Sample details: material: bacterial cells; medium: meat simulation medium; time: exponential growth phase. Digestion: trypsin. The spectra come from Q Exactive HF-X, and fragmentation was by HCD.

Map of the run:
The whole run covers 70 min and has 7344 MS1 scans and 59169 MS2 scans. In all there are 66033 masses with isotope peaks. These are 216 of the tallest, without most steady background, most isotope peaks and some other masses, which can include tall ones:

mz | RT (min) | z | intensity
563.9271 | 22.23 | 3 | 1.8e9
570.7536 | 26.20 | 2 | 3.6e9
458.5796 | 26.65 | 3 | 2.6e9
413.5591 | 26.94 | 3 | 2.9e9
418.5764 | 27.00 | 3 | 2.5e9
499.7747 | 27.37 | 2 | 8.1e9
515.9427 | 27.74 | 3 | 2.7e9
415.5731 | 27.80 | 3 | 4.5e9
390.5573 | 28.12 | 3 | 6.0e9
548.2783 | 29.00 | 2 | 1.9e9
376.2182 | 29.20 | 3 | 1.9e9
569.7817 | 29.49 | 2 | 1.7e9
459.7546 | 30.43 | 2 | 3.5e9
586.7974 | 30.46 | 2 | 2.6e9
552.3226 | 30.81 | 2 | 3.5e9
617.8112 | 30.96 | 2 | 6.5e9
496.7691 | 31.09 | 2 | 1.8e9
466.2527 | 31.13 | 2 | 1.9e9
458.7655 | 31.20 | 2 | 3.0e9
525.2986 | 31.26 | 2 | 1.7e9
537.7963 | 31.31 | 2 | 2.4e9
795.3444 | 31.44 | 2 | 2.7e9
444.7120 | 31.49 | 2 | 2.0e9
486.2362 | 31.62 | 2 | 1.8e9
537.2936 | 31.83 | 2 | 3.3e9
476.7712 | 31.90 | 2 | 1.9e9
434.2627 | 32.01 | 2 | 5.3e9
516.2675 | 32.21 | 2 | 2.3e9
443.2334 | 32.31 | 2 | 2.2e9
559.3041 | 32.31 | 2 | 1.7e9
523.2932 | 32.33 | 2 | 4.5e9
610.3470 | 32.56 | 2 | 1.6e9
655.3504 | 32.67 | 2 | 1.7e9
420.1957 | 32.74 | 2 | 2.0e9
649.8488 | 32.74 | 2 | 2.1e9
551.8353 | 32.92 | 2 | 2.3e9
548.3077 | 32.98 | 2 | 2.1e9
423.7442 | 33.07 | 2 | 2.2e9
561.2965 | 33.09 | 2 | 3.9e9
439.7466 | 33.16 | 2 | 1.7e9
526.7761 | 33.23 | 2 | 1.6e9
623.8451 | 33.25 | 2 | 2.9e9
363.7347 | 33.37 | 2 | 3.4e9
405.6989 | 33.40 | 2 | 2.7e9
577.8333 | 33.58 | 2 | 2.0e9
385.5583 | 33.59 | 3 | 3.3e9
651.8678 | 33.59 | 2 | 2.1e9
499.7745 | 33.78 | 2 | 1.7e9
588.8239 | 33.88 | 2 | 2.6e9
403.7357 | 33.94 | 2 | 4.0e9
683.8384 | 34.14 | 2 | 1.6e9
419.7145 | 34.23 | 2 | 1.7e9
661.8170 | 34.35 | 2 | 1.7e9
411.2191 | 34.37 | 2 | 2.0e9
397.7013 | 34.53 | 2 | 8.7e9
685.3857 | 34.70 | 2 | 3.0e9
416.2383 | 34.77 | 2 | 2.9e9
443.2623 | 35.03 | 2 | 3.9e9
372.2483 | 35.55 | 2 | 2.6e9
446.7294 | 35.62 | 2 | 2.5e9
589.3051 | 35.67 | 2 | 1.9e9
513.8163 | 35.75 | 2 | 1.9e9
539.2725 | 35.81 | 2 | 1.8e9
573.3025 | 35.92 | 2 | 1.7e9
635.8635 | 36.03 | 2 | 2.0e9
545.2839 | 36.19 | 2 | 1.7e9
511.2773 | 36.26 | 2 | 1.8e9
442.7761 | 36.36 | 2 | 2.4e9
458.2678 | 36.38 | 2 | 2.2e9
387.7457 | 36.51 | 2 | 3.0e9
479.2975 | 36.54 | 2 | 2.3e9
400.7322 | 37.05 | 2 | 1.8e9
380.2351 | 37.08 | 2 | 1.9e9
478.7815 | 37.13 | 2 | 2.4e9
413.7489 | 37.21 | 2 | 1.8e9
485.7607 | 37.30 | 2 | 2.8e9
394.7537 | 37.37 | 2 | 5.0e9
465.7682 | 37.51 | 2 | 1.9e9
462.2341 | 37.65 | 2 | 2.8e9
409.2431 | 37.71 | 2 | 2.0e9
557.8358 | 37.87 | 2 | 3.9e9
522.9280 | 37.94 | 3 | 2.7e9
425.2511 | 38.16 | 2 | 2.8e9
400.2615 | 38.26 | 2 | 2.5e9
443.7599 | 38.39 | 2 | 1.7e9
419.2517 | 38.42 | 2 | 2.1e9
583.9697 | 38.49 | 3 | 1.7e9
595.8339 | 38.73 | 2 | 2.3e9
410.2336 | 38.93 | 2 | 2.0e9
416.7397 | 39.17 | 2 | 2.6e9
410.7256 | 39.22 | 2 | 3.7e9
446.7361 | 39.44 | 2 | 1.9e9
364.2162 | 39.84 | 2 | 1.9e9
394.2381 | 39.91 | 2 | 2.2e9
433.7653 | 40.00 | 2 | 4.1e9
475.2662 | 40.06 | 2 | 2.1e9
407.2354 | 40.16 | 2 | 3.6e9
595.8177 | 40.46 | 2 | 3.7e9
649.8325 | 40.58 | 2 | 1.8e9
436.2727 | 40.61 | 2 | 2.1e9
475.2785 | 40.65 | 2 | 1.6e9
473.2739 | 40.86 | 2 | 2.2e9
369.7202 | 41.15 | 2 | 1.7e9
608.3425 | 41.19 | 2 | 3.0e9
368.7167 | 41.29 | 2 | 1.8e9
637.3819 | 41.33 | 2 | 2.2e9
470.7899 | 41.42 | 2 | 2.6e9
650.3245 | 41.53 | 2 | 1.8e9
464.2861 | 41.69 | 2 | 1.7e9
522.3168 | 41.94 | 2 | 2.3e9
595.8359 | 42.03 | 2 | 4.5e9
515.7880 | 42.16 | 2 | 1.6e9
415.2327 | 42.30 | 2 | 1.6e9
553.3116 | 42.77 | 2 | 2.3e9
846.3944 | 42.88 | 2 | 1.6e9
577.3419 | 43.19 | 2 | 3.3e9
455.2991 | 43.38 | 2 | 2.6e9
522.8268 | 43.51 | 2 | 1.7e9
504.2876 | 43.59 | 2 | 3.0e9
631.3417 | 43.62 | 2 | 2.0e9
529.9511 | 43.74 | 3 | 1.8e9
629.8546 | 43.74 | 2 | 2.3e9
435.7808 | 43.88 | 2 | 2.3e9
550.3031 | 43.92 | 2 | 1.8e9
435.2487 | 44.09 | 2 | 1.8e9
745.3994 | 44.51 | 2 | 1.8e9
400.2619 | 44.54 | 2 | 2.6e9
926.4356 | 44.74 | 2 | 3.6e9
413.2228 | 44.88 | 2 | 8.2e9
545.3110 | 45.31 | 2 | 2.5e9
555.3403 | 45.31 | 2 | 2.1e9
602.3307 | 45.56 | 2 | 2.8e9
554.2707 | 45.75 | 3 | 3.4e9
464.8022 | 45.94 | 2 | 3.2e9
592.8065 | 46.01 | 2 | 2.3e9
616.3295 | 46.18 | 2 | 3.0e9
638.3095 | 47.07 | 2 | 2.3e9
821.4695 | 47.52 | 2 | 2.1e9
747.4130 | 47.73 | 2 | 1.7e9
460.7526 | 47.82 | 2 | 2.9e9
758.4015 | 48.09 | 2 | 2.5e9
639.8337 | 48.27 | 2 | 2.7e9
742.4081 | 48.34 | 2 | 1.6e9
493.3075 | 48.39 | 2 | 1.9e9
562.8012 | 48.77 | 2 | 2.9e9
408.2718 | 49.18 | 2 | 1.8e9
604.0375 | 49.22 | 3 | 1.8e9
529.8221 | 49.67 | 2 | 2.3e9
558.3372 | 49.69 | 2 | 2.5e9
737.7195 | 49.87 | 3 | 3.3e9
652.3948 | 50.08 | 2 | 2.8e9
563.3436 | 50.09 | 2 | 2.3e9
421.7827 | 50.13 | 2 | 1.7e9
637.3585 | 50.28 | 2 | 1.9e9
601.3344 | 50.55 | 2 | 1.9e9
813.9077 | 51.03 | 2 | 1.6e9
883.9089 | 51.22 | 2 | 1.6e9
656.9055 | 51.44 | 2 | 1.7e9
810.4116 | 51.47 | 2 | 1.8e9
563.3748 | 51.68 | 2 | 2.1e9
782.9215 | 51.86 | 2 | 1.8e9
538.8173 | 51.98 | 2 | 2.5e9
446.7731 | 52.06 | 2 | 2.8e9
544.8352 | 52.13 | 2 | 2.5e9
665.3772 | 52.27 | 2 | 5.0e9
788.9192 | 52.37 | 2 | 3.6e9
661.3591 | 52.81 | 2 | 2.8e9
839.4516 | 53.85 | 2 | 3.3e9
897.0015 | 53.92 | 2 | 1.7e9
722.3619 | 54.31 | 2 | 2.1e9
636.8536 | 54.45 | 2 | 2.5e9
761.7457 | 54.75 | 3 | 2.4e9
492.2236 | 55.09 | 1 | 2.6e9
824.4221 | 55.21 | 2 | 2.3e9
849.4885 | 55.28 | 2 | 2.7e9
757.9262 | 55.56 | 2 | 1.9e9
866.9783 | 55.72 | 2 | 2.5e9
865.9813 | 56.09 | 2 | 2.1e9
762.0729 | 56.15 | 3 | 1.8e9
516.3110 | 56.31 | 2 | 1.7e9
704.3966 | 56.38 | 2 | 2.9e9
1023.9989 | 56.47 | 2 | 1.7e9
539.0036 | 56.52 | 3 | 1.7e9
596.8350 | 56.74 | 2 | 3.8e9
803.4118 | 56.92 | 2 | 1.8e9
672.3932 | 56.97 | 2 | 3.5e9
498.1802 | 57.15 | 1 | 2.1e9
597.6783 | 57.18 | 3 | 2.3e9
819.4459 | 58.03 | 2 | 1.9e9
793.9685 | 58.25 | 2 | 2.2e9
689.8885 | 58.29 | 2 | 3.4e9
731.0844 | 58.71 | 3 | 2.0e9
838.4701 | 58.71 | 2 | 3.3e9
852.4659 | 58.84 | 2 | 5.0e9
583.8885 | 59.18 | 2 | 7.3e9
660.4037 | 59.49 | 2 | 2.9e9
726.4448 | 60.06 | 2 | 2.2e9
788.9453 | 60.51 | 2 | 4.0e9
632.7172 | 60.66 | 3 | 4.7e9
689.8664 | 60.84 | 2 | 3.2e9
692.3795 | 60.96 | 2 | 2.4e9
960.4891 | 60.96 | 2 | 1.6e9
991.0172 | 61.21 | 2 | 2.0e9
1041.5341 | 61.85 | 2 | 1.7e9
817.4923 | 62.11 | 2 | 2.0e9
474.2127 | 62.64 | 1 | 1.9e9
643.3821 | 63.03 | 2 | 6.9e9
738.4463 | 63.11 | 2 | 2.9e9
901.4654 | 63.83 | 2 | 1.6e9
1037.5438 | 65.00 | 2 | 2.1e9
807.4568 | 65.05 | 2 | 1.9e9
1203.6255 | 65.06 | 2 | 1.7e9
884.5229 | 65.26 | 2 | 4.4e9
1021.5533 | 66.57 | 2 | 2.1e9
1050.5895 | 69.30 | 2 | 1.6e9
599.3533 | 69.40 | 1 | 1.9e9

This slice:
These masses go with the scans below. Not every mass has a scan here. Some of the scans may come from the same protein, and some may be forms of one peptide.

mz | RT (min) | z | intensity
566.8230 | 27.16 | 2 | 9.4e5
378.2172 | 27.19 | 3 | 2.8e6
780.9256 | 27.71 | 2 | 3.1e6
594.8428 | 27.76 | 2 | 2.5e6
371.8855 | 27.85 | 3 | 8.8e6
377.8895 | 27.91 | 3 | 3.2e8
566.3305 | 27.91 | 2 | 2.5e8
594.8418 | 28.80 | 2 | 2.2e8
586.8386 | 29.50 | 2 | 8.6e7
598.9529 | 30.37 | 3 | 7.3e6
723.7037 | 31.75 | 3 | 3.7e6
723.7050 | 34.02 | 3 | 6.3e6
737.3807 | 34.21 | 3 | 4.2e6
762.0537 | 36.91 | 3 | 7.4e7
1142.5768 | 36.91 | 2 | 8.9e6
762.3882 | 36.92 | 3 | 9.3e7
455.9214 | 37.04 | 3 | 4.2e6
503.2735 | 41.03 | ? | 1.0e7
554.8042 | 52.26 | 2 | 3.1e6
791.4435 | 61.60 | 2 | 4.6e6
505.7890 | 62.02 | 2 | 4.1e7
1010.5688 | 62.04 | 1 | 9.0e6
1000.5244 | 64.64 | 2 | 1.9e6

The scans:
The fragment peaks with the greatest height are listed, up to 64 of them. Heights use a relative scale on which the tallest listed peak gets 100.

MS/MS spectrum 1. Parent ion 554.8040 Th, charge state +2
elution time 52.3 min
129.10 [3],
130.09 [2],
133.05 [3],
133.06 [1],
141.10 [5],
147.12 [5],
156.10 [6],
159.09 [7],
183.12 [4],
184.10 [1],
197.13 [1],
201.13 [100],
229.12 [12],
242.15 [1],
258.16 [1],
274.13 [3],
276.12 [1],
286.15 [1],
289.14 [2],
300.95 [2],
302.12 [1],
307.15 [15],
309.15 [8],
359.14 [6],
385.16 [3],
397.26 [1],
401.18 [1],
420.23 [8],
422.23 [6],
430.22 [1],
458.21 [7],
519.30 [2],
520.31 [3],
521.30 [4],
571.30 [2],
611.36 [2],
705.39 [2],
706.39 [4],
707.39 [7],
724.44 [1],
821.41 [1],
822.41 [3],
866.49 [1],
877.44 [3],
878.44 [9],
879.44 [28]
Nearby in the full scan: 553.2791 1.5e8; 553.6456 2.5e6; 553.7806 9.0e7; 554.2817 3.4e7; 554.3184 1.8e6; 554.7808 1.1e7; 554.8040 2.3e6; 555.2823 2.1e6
Candidate peptides:
  [-17.0265]-QLC[+57.0215]LDVHLK | highly likely
From: Uncharacterized protein (CNY62_12390, A0A1D2LUR8)
Assignments:
- 147.12: y1
- 397.26: y3
- 611.36: y5
- 724.44: y6
- 385.16: b3
- 129.10: y1-18
- 130.09: y1-17
- 197.13: a2
- 133.05: C(cam) immonium
Looks chimeric with: DIGDWVIC[+57.0215]K [z=2] - b2 229.12, y2 307.15, y3 420.23, y4 519.30, y5 705.39, y7 877.44

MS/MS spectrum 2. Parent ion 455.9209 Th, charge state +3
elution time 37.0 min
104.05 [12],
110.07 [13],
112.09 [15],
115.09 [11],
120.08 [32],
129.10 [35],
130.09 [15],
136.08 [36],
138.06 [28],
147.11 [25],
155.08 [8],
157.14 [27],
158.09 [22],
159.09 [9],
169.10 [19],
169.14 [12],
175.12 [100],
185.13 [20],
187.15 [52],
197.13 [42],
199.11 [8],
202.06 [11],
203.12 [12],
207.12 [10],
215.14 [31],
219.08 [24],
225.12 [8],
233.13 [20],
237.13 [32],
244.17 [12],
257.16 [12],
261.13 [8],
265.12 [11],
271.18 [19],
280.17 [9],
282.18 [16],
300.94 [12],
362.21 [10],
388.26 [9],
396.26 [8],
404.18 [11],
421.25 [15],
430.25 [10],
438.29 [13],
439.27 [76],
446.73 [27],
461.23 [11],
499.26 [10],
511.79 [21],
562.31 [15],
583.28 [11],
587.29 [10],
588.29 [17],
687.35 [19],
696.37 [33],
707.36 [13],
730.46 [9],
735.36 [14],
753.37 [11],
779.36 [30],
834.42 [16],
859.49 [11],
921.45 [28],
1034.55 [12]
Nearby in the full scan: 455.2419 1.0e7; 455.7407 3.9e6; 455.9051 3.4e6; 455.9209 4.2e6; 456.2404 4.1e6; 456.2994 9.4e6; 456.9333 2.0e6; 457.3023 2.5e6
Candidate peptides:
  ELTYEDKVLQK | almost certain
From: Alkaline shock protein 23 (CNY62_12520, A0A1D2LB21)
Assignments:
- 147.11: y1
- 388.26: y3
- 244.17: y4^2
- 730.46: y6
- 859.49: y7
- 430.25: y7^2
- 511.79: y8^2
- 562.31: y9^2
- 129.10: y1-18
- 130.09: y1-17
- 257.16: y2-18
- 421.25: y7-18^2
- 225.12: b2-18
- 215.14: a2
- 136.08: Y immonium
Looks chimeric with: IAM[+15.9949]LSFSTHGSAK [z=3] - b2 185.13, y4 362.21, y7 687.35, y8 834.42, y9 921.45

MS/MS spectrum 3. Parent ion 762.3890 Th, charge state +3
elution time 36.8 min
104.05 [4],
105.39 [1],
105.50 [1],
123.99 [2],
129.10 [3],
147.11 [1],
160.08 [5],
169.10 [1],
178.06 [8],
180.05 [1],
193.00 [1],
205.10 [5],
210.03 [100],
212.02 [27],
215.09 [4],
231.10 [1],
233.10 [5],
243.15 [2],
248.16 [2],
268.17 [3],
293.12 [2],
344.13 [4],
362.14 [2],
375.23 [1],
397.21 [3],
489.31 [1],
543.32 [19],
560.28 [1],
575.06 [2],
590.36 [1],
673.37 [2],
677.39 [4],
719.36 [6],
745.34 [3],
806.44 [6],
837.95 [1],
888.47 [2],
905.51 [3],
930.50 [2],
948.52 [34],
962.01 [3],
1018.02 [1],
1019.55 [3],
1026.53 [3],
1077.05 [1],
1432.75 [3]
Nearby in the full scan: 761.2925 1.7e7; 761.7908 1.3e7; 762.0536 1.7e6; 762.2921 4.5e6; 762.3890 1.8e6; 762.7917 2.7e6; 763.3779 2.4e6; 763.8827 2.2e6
Candidate peptides:
  MTEFTNKPNTTNVESTGAITK selected as M+1 | almost certain
From: Alkaline shock protein 23 (CNY62_12520, A0A1D2LB21)
Assignments:
- 147.11: y1
- 248.16: y2
- 489.31: y5
- 590.36: y6
- 677.39: y7
- 806.44: y8
- 905.51: y9
- 1019.55: y10
- 1432.75: y14
- 837.95: y16^2
- 888.47: y17^2
- 962.01: y18^2
- 1026.53: y19^2
- 1077.05: y20^2
- 233.10: b2
- 362.14: b3
- 129.10: y1-18
- 1018.02: y19-17^2
- 215.09: b2-18
- 344.13: b3-18
- 205.10: a2
- 104.05: M immonium

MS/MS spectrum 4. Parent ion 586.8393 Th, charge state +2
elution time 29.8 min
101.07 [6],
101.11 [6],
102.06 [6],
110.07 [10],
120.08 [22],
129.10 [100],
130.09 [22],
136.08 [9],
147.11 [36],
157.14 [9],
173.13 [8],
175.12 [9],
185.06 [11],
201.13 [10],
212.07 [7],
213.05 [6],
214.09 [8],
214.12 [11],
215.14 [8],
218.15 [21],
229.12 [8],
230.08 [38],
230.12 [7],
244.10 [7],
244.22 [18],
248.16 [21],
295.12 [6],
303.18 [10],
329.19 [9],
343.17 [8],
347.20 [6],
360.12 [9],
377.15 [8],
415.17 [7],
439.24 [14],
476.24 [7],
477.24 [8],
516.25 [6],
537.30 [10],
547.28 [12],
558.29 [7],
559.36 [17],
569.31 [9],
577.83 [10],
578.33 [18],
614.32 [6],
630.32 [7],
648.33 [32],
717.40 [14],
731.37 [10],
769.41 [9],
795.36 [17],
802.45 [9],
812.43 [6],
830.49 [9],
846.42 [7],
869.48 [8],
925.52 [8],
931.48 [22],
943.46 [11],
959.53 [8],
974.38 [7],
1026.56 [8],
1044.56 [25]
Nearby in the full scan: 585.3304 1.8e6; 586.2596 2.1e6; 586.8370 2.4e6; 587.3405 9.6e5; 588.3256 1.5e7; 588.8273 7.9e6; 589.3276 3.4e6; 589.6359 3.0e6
Candidate peptides:
  KLENEPTLTK | almost certain
From: Uncharacterized protein (CNY62_12390, A0A1D2LUR8)
Assignments:
- 147.11: y1
- 248.16: y2
- 559.36: y5
- 802.45: y7
- 931.48: y8
- 1044.56: y9
- 614.32: b5
- 812.43: b7
- 925.52: b8
- 1026.56: b9
- 129.10: y1-18
- 130.09: y1-17
- 101.11: a1
- 577.83: parent-18^2
- 578.33: parent-17^2
- 102.06: E immonium

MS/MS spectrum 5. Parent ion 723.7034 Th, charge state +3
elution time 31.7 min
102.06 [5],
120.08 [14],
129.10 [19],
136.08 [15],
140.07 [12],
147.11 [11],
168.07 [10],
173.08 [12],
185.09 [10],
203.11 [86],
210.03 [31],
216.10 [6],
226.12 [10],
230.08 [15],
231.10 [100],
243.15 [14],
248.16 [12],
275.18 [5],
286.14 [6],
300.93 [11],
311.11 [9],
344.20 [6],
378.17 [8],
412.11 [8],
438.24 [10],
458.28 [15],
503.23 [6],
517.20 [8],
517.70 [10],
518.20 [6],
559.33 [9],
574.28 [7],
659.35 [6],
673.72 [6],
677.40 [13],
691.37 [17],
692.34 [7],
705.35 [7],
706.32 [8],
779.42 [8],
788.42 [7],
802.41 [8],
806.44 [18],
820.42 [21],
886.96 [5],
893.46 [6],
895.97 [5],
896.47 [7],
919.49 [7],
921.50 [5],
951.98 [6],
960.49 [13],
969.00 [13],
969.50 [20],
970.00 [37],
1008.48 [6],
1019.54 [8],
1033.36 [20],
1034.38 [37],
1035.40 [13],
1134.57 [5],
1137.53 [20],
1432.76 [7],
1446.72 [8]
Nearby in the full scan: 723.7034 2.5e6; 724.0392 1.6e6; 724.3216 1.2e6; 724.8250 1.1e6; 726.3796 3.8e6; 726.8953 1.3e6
Candidate peptides:
  TEFTNKP[+15.9949]NTTNVESTGAITK | less likely
From: Alkaline shock protein 23 (CNY62_12520, A0A1D2LB21), if the peptide is right
Assignments:
- 147.11: y1
- 248.16: y2
- 677.40: y7
- 806.44: y8
- 1019.54: y10
- 896.47: y17^2
- 970.00: y18^2
- 231.10: b2
- 378.17: b3
- 129.10: y1-18
- 788.42: y8-18
- 659.35: y13-18^2
- 203.11: a2
- 344.20: int(TNK)
- 102.06: E immonium
- 120.08: F immonium

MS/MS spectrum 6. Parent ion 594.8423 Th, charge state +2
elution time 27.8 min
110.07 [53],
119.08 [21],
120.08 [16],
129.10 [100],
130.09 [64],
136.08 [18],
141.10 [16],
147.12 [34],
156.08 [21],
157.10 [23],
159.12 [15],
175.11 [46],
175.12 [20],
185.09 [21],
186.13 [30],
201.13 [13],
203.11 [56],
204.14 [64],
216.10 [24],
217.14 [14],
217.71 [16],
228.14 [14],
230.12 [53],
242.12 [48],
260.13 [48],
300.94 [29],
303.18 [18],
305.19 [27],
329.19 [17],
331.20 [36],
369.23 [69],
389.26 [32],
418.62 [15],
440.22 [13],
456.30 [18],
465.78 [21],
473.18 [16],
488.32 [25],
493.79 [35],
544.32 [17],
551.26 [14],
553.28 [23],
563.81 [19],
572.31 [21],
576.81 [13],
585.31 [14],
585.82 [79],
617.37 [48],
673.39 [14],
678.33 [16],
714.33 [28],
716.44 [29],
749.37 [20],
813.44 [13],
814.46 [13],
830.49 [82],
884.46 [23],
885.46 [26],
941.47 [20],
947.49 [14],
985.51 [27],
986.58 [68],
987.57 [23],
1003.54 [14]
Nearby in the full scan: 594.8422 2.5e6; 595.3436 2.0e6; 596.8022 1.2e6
Candidate peptides:
  TTGVNVEVGK[+57.0215]K | more likely than not
From: Alkaline shock protein 23 (CNY62_12520, A0A1D2LB21), if the peptide is right
Assignments:
- 147.12: y1
- 389.26: y3
- 488.32: y4
- 617.37: y5
- 716.44: y6
- 830.49: y7
- 986.58: y9
- 493.79: y9^2
- 544.32: y10^2
- 203.11: b2
- 260.13: b3
- 572.31: b6
- 129.10: y1-18
- 130.09: y1-17
- 185.09: b2-18
- 242.12: b3-18
- 175.11: a2

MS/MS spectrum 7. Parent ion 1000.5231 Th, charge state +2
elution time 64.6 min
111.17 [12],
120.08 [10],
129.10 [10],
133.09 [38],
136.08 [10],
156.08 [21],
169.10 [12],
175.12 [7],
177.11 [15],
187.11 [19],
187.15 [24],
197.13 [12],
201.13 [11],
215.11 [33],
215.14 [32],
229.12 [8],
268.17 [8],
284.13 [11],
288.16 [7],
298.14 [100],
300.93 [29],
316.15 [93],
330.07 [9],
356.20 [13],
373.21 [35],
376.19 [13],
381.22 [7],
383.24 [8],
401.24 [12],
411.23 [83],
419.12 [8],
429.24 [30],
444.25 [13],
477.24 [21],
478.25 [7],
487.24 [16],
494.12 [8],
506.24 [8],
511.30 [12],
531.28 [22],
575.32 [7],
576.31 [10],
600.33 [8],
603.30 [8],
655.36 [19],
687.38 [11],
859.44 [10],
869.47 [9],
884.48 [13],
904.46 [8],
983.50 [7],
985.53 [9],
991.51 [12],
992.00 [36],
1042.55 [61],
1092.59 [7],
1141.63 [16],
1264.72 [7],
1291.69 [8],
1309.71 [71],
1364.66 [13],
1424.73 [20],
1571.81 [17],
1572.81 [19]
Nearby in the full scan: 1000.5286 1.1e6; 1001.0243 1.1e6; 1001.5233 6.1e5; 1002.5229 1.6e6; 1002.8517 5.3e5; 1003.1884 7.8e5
Candidate peptides: unknown

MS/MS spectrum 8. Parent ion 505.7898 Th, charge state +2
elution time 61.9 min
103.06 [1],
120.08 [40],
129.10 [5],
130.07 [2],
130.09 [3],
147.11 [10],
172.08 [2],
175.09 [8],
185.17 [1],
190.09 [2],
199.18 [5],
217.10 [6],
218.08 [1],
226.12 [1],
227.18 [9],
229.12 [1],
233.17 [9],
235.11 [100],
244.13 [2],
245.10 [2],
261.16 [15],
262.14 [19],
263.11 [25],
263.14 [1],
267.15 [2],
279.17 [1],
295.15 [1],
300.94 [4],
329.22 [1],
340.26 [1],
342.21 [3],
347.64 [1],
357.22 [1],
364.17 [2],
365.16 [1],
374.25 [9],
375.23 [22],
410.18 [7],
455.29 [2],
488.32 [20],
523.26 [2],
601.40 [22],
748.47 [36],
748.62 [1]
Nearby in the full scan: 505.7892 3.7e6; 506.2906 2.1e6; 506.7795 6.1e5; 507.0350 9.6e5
Candidate peptides:
  DFFLILDK | almost certain
From: Uncharacterized protein (CNY62_12390, A0A1D2LUR8)
Assignments:
- 147.11: y1
- 262.14: y2
- 375.23: y3
- 488.32: y4
- 601.40: y5
- 748.47: y6
- 263.11: b2
- 410.18: b3
- 523.26: b4
- 129.10: y1-18
- 130.09: y1-17
- 244.13: y2-18
- 357.22: y3-18
- 245.10: b2-18
- 235.11: a2
- 199.18: int(LI-28)
- 227.18: int(LI)
- 229.12: int(LD)
- 233.17: int(FL-28)
- 261.16: int(FL)
- 267.15: int(FF-28)
- 295.15: int(FF)
- 340.26: int(LIL)
- 342.21: int(ILD)
- 374.25: int(FLI)
- 455.29: int(LILD)
- 120.08: F immonium

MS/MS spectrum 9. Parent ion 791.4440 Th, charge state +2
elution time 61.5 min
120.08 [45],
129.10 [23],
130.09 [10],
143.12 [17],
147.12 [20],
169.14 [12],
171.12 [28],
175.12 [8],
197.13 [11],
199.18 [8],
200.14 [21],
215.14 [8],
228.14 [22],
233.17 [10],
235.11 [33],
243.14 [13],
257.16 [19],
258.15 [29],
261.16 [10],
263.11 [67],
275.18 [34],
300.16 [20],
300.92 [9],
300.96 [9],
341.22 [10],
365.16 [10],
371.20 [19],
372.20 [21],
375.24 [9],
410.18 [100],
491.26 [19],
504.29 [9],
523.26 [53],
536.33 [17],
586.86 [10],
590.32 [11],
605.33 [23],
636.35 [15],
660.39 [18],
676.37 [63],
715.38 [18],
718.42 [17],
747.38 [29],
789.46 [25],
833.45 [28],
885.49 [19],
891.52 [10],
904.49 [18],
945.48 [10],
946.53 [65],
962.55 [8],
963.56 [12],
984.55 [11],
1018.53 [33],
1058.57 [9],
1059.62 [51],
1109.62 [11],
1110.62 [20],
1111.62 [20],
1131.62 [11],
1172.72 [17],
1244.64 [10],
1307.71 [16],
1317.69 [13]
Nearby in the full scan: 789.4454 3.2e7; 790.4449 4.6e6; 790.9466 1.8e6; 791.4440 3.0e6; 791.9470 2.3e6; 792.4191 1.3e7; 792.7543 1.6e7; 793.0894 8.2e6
Against scan 8, this peptide measures about 571.31 Da heavier. Shared peaks include that scan's b2, b3, b4 and y1. Shifted by that mass: scan 8's y2 to 833.45 (y7 here), y3 to 946.53 (y8 here), y4 to 1059.62 (y9 here).
Candidate peptides:
  DFFLILDKVTDQK | almost certain
From: Uncharacterized protein (CNY62_12390, A0A1D2LUR8)
Assignments:
- 147.12: y1
- 275.18: y2
- 491.26: y4
- 590.32: y5
- 718.42: y6
- 833.45: y7
- 946.53: y8
- 1059.62: y9
- 586.86: y10^2
- 660.39: y11^2
- 263.11: b2
- 410.18: b3
- 523.26: b4
- 636.35: b5
- 1307.71: b11
- 129.10: y1-18
- 130.09: y1-17
- 257.16: y2-18
- 258.15: y2-17
- 235.11: a2
- 233.17: int(FL-28)
- 261.16: int(FL)
- 120.08: F immonium

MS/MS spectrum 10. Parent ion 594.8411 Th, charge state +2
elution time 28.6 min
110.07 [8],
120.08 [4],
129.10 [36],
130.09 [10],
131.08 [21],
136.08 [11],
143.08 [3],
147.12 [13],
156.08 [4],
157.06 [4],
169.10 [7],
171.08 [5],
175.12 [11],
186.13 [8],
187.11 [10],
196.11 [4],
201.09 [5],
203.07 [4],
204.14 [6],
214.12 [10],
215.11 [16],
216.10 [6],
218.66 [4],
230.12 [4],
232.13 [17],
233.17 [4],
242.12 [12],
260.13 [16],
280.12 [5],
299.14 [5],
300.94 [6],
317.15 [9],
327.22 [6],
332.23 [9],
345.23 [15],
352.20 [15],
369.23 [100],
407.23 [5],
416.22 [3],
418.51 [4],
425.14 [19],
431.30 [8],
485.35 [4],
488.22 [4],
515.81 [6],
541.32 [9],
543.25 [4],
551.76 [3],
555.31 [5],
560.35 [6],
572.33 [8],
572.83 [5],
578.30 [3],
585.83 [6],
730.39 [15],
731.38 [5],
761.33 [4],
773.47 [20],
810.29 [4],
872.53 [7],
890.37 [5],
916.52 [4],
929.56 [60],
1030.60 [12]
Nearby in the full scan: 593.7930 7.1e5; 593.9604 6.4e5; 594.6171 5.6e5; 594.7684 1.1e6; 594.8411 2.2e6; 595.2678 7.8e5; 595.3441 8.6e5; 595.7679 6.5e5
Candidate peptides:
  [+57.0215]-TTGVNVEVGKK | more likely than not
From: Alkaline shock protein 23 (CNY62_12520, A0A1D2LB21), if the peptide is right
Assignments:
- 147.12: y1
- 332.23: y3
- 431.30: y4
- 560.35: y5
- 773.47: y7
- 872.53: y8
- 929.56: y9
- 1030.60: y10
- 515.81: y10^2
- 260.13: b2
- 317.15: b3
- 416.22: b4
- 129.10: y1-18
- 130.09: y1-17
- 242.12: b2-18
- 299.14: b3-18
- 131.08: a1
- 232.13: a2
- 585.83: parent-18^2

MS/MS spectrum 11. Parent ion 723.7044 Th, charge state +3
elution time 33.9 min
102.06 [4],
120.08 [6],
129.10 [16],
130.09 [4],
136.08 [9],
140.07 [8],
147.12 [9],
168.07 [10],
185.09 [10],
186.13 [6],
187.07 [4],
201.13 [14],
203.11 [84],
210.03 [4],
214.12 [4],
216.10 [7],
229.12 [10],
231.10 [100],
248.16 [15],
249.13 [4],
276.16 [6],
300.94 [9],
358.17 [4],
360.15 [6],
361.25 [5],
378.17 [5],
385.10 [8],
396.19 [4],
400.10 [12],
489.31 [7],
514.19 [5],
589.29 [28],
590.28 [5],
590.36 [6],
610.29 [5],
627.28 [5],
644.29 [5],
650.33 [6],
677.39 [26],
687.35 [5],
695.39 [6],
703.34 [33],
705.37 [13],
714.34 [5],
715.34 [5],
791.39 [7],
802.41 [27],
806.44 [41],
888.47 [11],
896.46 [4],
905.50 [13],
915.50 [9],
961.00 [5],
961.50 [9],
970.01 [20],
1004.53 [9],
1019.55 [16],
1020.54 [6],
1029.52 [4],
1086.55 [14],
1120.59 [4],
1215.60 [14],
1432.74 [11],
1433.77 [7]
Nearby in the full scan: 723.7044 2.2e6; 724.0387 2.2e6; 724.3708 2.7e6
Candidate peptides:
  TEFTNKP[+15.9949]NTTNVESTGAITK | about even
From: Alkaline shock protein 23 (CNY62_12520, A0A1D2LB21), if the peptide is right
Assignments:
- 147.12: y1
- 248.16: y2
- 361.25: y3
- 489.31: y5
- 590.36: y6
- 677.39: y7
- 806.44: y8
- 905.50: y9
- 1019.55: y10
- 1120.59: y11
- 896.46: y17^2
- 970.01: y18^2
- 231.10: b2
- 378.17: b3
- 129.10: y1-18
- 130.09: y1-17
- 888.47: y9-17
- 961.00: y18-18^2
- 961.50: y18-17^2
- 203.11: a2
- 186.13: int(NV-28)
- 201.13: int(VE-28)
- 214.12: int(NV)
- 216.10: int(TN)
- 229.12: int(VE)
- 249.13: int(FT)
- 102.06: E immonium
- 120.08: F immonium

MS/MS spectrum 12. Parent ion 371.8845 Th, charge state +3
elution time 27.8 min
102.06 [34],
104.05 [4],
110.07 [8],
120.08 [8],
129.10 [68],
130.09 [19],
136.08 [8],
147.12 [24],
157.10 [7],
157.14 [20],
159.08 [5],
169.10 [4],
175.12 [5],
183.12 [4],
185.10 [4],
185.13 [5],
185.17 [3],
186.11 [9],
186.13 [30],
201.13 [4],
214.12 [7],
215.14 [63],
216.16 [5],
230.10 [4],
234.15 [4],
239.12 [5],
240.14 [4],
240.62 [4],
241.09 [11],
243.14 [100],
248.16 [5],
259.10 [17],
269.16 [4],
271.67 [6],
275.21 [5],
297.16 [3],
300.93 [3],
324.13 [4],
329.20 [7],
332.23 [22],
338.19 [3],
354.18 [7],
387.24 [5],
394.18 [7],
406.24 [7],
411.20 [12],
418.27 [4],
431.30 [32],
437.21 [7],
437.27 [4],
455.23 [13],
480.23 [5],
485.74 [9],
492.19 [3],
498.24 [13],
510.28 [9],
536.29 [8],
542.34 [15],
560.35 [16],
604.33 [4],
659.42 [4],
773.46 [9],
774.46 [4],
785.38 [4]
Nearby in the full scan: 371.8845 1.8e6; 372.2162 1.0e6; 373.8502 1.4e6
Candidate peptides:
  TT[-18.0106]GVNVEVGKK | about even
  T[-18.0106]TGVNVEVGKK | about even
From: Alkaline shock protein 23 (CNY62_12520, A0A1D2LB21)
Assignments (best match):
- 147.12: y1
- 275.21: y2
- 332.23: y3
- 431.30: y4
- 216.16: y4^2
- 560.35: y5
- 659.42: y6
- 773.46: y7
- 387.24: y7^2
- 185.10: b2
- 455.23: b5
- 129.10: y1-18
- 130.09: y1-17
- 542.34: y5-18
- 271.67: y5-18^2
- 536.29: b6-18
- 157.10: a2
- 214.12: a3
- 240.14: int(T[-18.0106]GV)
- 354.18: int(T[-18.0106]GVN)
- 102.06: E immonium

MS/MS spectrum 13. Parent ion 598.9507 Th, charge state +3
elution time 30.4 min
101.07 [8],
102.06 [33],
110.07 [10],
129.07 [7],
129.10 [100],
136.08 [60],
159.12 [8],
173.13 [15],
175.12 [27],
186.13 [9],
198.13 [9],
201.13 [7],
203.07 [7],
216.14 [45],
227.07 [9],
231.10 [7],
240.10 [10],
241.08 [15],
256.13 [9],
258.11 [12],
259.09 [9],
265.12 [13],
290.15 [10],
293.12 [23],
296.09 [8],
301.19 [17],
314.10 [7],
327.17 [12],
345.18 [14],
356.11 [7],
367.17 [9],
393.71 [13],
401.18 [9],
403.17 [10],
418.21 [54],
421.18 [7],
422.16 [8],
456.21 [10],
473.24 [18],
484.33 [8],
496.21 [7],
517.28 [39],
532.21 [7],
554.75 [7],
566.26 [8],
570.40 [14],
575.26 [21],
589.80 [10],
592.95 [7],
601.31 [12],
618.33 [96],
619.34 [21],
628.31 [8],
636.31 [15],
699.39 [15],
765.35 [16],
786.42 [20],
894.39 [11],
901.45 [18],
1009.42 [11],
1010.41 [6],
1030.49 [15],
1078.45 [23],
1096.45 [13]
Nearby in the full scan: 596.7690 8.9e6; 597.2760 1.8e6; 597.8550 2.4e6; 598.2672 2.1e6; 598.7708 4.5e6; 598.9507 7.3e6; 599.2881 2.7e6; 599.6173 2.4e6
Candidate peptides:
  SKEQYEEDS[-18.0106]VTVQDR | less likely
  SKEQYEEDSVT[-18.0106]VQDR | less likely
From: Alkaline shock protein 23 (CNY62_12520, A0A1D2LB21), if the peptide is right
Assignments (best match):
- 175.12: y1
- 290.15: y2
- 418.21: y3
- 517.28: y4
- 618.33: y5
- 786.42: y7
- 393.71: y7^2
- 901.45: y8
- 1030.49: y9
- 216.14: b2
- 345.18: b3
- 473.24: b4
- 636.31: b5
- 765.35: b6
- 1009.42: b8
- 1078.45: b9
- 401.18: y3-17
- 601.31: y5-17
- 699.39: y6-18
- 198.13: b2-18
- 327.17: b3-18
- 456.21: b4-17
- 496.21: b8-18^2
- 592.95: parent-18^3
- 173.13: int(VT-28)
- 201.13: int(VT)
- 231.10: int(EE-28)
- 240.10: int(EQ-18)
- 241.08: int(EE-18)
- 258.11: int(EQ)
- 259.09: int(EE)
- 265.12: int(YE-28)
- 293.12: int(YE)
- 296.09: int(EDS[-18.0106]-18)
- 314.10: int(EDS[-18.0106])
- 403.17: int(EQY-18)
- 421.18: int(EQY)
- 422.16: int(YEE)
- 101.07: Q immonium
- 102.06: E immonium
- 136.08: Y immonium

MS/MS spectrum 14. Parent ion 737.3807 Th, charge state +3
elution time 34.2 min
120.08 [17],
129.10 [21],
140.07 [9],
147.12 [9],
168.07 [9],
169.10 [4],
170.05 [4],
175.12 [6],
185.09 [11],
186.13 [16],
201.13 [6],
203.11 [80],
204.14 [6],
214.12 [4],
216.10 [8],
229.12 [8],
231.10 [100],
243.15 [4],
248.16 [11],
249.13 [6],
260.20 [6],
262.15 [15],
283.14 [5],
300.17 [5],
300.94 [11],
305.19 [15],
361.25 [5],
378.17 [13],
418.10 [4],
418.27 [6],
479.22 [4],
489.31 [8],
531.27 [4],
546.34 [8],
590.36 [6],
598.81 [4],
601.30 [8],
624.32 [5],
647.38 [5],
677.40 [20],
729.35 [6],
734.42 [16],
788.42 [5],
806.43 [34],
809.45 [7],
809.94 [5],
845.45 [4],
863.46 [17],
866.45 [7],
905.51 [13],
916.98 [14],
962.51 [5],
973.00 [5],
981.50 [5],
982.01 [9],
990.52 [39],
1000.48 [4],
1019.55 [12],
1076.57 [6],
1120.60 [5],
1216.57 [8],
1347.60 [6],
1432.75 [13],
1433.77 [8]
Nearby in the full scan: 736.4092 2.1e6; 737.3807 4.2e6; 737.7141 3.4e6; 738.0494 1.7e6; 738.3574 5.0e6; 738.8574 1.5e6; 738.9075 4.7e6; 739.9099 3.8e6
Candidate peptides:
  TEFTNK[+57.0215]PNTTNVESTGAITK | more likely than not
From: Alkaline shock protein 23 (CNY62_12520, A0A1D2LB21), if the peptide is right
Assignments:
- 147.12: y1
- 248.16: y2
- 361.25: y3
- 489.31: y5
- 590.36: y6
- 677.40: y7
- 806.43: y8
- 905.51: y9
- 1019.55: y10
- 1120.60: y11
- 1432.75: y14
- 866.45: y16^2
- 916.98: y17^2
- 990.52: y18^2
- 231.10: b2
- 378.17: b3
- 479.22: b4
- 129.10: y1-18
- 788.42: y8-18
- 981.50: y18-18^2
- 982.01: y18-17^2
- 203.11: a2
- 186.13: int(NV-28)
- 201.13: int(VE-28)
- 214.12: int(NV)
- 216.10: int(TN)
- 229.12: int(VE)
- 249.13: int(FT)
- 300.17: int(NK[+57.0215])
- 120.08: F immonium

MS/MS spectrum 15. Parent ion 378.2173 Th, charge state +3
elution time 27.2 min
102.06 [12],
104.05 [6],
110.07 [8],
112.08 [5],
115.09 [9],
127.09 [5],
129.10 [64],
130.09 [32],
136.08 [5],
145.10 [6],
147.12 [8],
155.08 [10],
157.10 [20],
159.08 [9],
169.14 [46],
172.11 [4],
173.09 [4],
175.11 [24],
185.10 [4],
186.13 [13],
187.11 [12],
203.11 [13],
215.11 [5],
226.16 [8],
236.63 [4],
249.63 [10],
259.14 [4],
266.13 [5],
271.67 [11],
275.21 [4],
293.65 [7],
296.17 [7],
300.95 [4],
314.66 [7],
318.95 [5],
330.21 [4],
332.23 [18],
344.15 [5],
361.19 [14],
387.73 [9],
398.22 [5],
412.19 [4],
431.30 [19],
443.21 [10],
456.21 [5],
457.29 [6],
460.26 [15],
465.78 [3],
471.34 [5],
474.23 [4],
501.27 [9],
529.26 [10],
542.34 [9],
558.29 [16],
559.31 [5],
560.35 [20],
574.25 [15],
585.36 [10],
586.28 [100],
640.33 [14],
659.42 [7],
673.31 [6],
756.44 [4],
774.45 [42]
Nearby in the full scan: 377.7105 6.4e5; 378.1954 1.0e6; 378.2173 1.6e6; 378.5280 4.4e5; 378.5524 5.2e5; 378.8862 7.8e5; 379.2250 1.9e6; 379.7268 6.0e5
Candidate peptides:
  TTGVN[+0.9840]VEVGKK | almost certain
From: Alkaline shock protein 23 (CNY62_12520, A0A1D2LB21)
Assignments:
- 147.12: y1
- 275.21: y2
- 332.23: y3
- 431.30: y4
- 560.35: y5
- 659.42: y6
- 330.21: y6^2
- 774.45: y7
- 387.73: y7^2
- 465.78: y9^2
- 203.11: b2
- 474.23: b5
- 129.10: y1-18
- 130.09: y1-17
- 542.34: y5-18
- 271.67: y5-18^2
- 756.44: y7-18
- 185.10: b2-18
- 456.21: b5-18
- 175.11: a2
- 344.15: int(N[+0.9840]VE)
- 102.06: E immonium

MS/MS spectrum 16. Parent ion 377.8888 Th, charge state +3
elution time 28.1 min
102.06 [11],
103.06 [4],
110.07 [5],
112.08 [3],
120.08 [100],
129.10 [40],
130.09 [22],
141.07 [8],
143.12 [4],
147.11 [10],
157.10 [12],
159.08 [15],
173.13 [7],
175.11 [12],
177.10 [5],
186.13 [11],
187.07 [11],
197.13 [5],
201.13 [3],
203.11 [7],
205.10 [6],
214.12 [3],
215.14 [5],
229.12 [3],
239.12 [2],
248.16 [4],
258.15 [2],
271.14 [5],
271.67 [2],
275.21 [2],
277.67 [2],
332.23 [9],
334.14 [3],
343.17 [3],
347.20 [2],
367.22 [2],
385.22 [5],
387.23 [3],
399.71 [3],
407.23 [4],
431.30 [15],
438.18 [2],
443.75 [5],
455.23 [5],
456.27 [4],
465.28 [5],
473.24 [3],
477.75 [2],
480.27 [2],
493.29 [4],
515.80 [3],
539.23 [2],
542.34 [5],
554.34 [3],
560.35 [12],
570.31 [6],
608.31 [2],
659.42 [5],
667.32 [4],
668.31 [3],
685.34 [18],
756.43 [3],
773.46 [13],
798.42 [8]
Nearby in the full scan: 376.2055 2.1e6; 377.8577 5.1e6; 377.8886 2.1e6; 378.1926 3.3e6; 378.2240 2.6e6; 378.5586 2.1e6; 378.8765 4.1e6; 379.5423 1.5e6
Against scan 15, this peptide measures about 0.99 Da lighter. Recurring here: scan 15's b2, y1, y2, y3, y4, y5 and y6. Shifted by that mass, divided by the ion's charge: scan 15's b5 to 473.24, y7 to 773.46, y7^2 to 387.23, y9^2 to 465.28.
Candidate peptides:
  TTGVNVEVGKK | almost certain
From: Alkaline shock protein 23 (CNY62_12520, A0A1D2LB21)
Assignments:
- 147.11: y1
- 275.21: y2
- 332.23: y3
- 431.30: y4
- 560.35: y5
- 659.42: y6
- 773.46: y7
- 387.23: y7^2
- 465.28: y9^2
- 515.80: y10^2
- 203.11: b2
- 473.24: b5
- 129.10: y1-18
- 130.09: y1-17
- 542.34: y5-18
- 271.67: y5-18^2
- 756.43: y7-17
- 455.23: b5-18
- 175.11: a2
- 258.15: int(TGV)
- 271.14: int(GVN)
- 343.17: int(NVE)
- 102.06: E immonium
Looks chimeric with: FGEIDNAHTK [z=3] - b2 205.10, y2 248.16, b3 334.14, y3 385.22, y5 570.31, y6 685.34, y7 798.42

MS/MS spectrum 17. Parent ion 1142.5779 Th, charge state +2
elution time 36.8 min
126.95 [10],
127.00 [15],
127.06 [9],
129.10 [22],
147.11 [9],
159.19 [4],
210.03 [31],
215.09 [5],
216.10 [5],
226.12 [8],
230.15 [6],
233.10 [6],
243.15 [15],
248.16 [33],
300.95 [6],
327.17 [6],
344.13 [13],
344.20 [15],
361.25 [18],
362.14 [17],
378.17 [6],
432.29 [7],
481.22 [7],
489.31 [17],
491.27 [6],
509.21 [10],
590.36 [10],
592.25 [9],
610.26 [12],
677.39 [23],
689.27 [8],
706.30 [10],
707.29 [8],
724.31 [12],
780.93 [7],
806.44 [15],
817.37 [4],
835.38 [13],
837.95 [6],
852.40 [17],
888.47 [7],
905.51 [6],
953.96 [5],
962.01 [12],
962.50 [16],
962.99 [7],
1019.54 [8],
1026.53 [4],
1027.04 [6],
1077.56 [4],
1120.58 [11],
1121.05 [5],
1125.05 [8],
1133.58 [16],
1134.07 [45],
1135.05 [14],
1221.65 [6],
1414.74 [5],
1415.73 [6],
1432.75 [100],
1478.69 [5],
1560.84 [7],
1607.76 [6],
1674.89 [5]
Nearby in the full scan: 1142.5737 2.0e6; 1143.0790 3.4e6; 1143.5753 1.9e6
Candidate peptides:
  MTEFTNKPNTTNVESTGAITK | almost certain
From: Alkaline shock protein 23 (CNY62_12520, A0A1D2LB21)
Assignments:
- 147.11: y1
- 248.16: y2
- 361.25: y3
- 432.29: y4
- 489.31: y5
- 590.36: y6
- 677.39: y7
- 806.44: y8
- 905.51: y9
- 1019.54: y10
- 1221.65: y12
- 1432.75: y14
- 1560.84: y15
- 780.93: y15^2
- 1674.89: y16
- 837.95: y16^2
- 888.47: y17^2
- 962.01: y18^2
- 1026.53: y19^2
- 233.10: b2
- 362.14: b3
- 509.21: b4
- 610.26: b5
- 724.31: b6
- 852.40: b7
- 1607.76: b14
- 129.10: y1-18
- 230.15: y2-18
- 1414.74: y14-18
- 1415.73: y14-17
- 215.09: b2-18
- 344.13: b3-18
- 592.25: b5-18
- 706.30: b6-18
- 835.38: b7-17
- 481.22: a4
- 1134.07: parent-17^2
- 216.10: int(TN)
- 243.15: int(NK)
- 344.20: int(TNK)
- 378.17: int(TEF)
- 1027.04: y19^2 isotope

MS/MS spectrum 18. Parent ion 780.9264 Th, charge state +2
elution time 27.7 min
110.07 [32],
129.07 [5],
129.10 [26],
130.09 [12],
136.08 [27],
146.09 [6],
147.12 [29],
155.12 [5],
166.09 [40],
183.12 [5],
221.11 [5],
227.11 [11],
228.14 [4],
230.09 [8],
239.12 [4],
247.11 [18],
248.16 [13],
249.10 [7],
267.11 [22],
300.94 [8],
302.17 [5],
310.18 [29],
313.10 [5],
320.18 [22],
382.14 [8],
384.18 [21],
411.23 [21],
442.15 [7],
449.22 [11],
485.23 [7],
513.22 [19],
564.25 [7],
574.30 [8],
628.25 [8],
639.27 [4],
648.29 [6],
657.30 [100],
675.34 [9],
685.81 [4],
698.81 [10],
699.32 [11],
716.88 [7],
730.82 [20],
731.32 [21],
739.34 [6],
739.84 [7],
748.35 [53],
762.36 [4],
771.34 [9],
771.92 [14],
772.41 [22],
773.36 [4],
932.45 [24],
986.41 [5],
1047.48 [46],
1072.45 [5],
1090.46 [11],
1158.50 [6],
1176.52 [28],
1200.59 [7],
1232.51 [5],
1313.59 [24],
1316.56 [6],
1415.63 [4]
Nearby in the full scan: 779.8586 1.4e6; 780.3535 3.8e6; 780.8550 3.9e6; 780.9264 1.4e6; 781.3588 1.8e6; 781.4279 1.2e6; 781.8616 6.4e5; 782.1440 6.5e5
Candidate peptides:
  KPNTTNVESTGAITK | more likely than not
From: Alkaline shock protein 23 (CNY62_12520, A0A1D2LB21), if the peptide is right
Assignments:
- 147.12: y1
- 248.16: y2
- 716.88: y14^2
- 1200.59: b12
- 130.09: y1-17
- 771.92: parent-18^2
- 772.41: parent-17^2

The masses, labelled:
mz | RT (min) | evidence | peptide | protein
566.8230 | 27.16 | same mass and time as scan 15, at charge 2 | TTGVN[+0.9840]VEVGKK | Alkaline shock protein 23 (A0A1D2LB21)
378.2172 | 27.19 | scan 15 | TTGVN[+0.9840]VEVGKK | Alkaline shock protein 23 (A0A1D2LB21)
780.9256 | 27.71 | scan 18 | KPNTTNVESTGAITK (uncertain) | Alkaline shock protein 23 (A0A1D2LB21), if the peptide is right
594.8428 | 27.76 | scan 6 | TTGVNVEVGK[+57.0215]K (uncertain) | Alkaline shock protein 23 (A0A1D2LB21), if the peptide is right
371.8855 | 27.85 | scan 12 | TT[-18.0106]GVNVEVGKK (site uncertain) | Alkaline shock protein 23 (A0A1D2LB21)
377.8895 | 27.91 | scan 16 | TTGVNVEVGKK | Alkaline shock protein 23 (A0A1D2LB21)
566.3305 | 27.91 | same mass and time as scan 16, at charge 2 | TTGVNVEVGKK | Alkaline shock protein 23 (A0A1D2LB21)
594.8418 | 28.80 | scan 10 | [+57.0215]-TTGVNVEVGKK (uncertain) | Alkaline shock protein 23 (A0A1D2LB21), if the peptide is right
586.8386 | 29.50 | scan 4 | KLENEPTLTK | Uncharacterized protein (A0A1D2LUR8)
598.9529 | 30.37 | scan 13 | SKEQYEEDS[-18.0106]VTVQDR (only a guess) | Alkaline shock protein 23 (A0A1D2LB21), if the peptide is right
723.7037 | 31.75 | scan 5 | TEFTNKP[+15.9949]NTTNVESTGAITK (only a guess) | Alkaline shock protein 23 (A0A1D2LB21), if the peptide is right
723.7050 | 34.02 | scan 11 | TEFTNKP[+15.9949]NTTNVESTGAITK (uncertain) | Alkaline shock protein 23 (A0A1D2LB21), if the peptide is right
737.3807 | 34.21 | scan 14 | TEFTNK[+57.0215]PNTTNVESTGAITK (uncertain) | Alkaline shock protein 23 (A0A1D2LB21), if the peptide is right
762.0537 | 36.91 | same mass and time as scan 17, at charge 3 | MTEFTNKPNTTNVESTGAITK | Alkaline shock protein 23 (A0A1D2LB21)
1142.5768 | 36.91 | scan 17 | MTEFTNKPNTTNVESTGAITK | Alkaline shock protein 23 (A0A1D2LB21)
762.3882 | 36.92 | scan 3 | MTEFTNKPNTTNVESTGAITK selected as M+1 | Alkaline shock protein 23 (A0A1D2LB21)
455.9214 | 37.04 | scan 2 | ELTYEDKVLQK | Alkaline shock protein 23 (A0A1D2LB21)
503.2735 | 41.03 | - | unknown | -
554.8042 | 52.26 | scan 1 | [-17.0265]-QLC[+57.0215]LDVHLK | Uncharacterized protein (A0A1D2LUR8)
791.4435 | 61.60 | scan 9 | DFFLILDKVTDQK | Uncharacterized protein (A0A1D2LUR8)
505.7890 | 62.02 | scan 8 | DFFLILDK | Uncharacterized protein (A0A1D2LUR8)
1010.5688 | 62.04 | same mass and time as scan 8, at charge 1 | DFFLILDK | Uncharacterized protein (A0A1D2LUR8)
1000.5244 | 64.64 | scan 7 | unknown | -

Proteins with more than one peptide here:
- Scans 1, 4, 8 and 9: 4 peptides of Uncharacterized protein (CNY62_12390, A0A1D2LUR8). These scans cover residues 128-149 and 258-267 of its 275 residues.
- Scans 2, 3, 12, 15, 16 and 17: 3 peptides of Alkaline shock protein 23 (CNY62_12520, A0A1D2LB21). These scans cover residues 1-32 and 66-76 of its 181 residues. Scans 5, 6, 10, 11, 13, 14 and 18 may belong here too.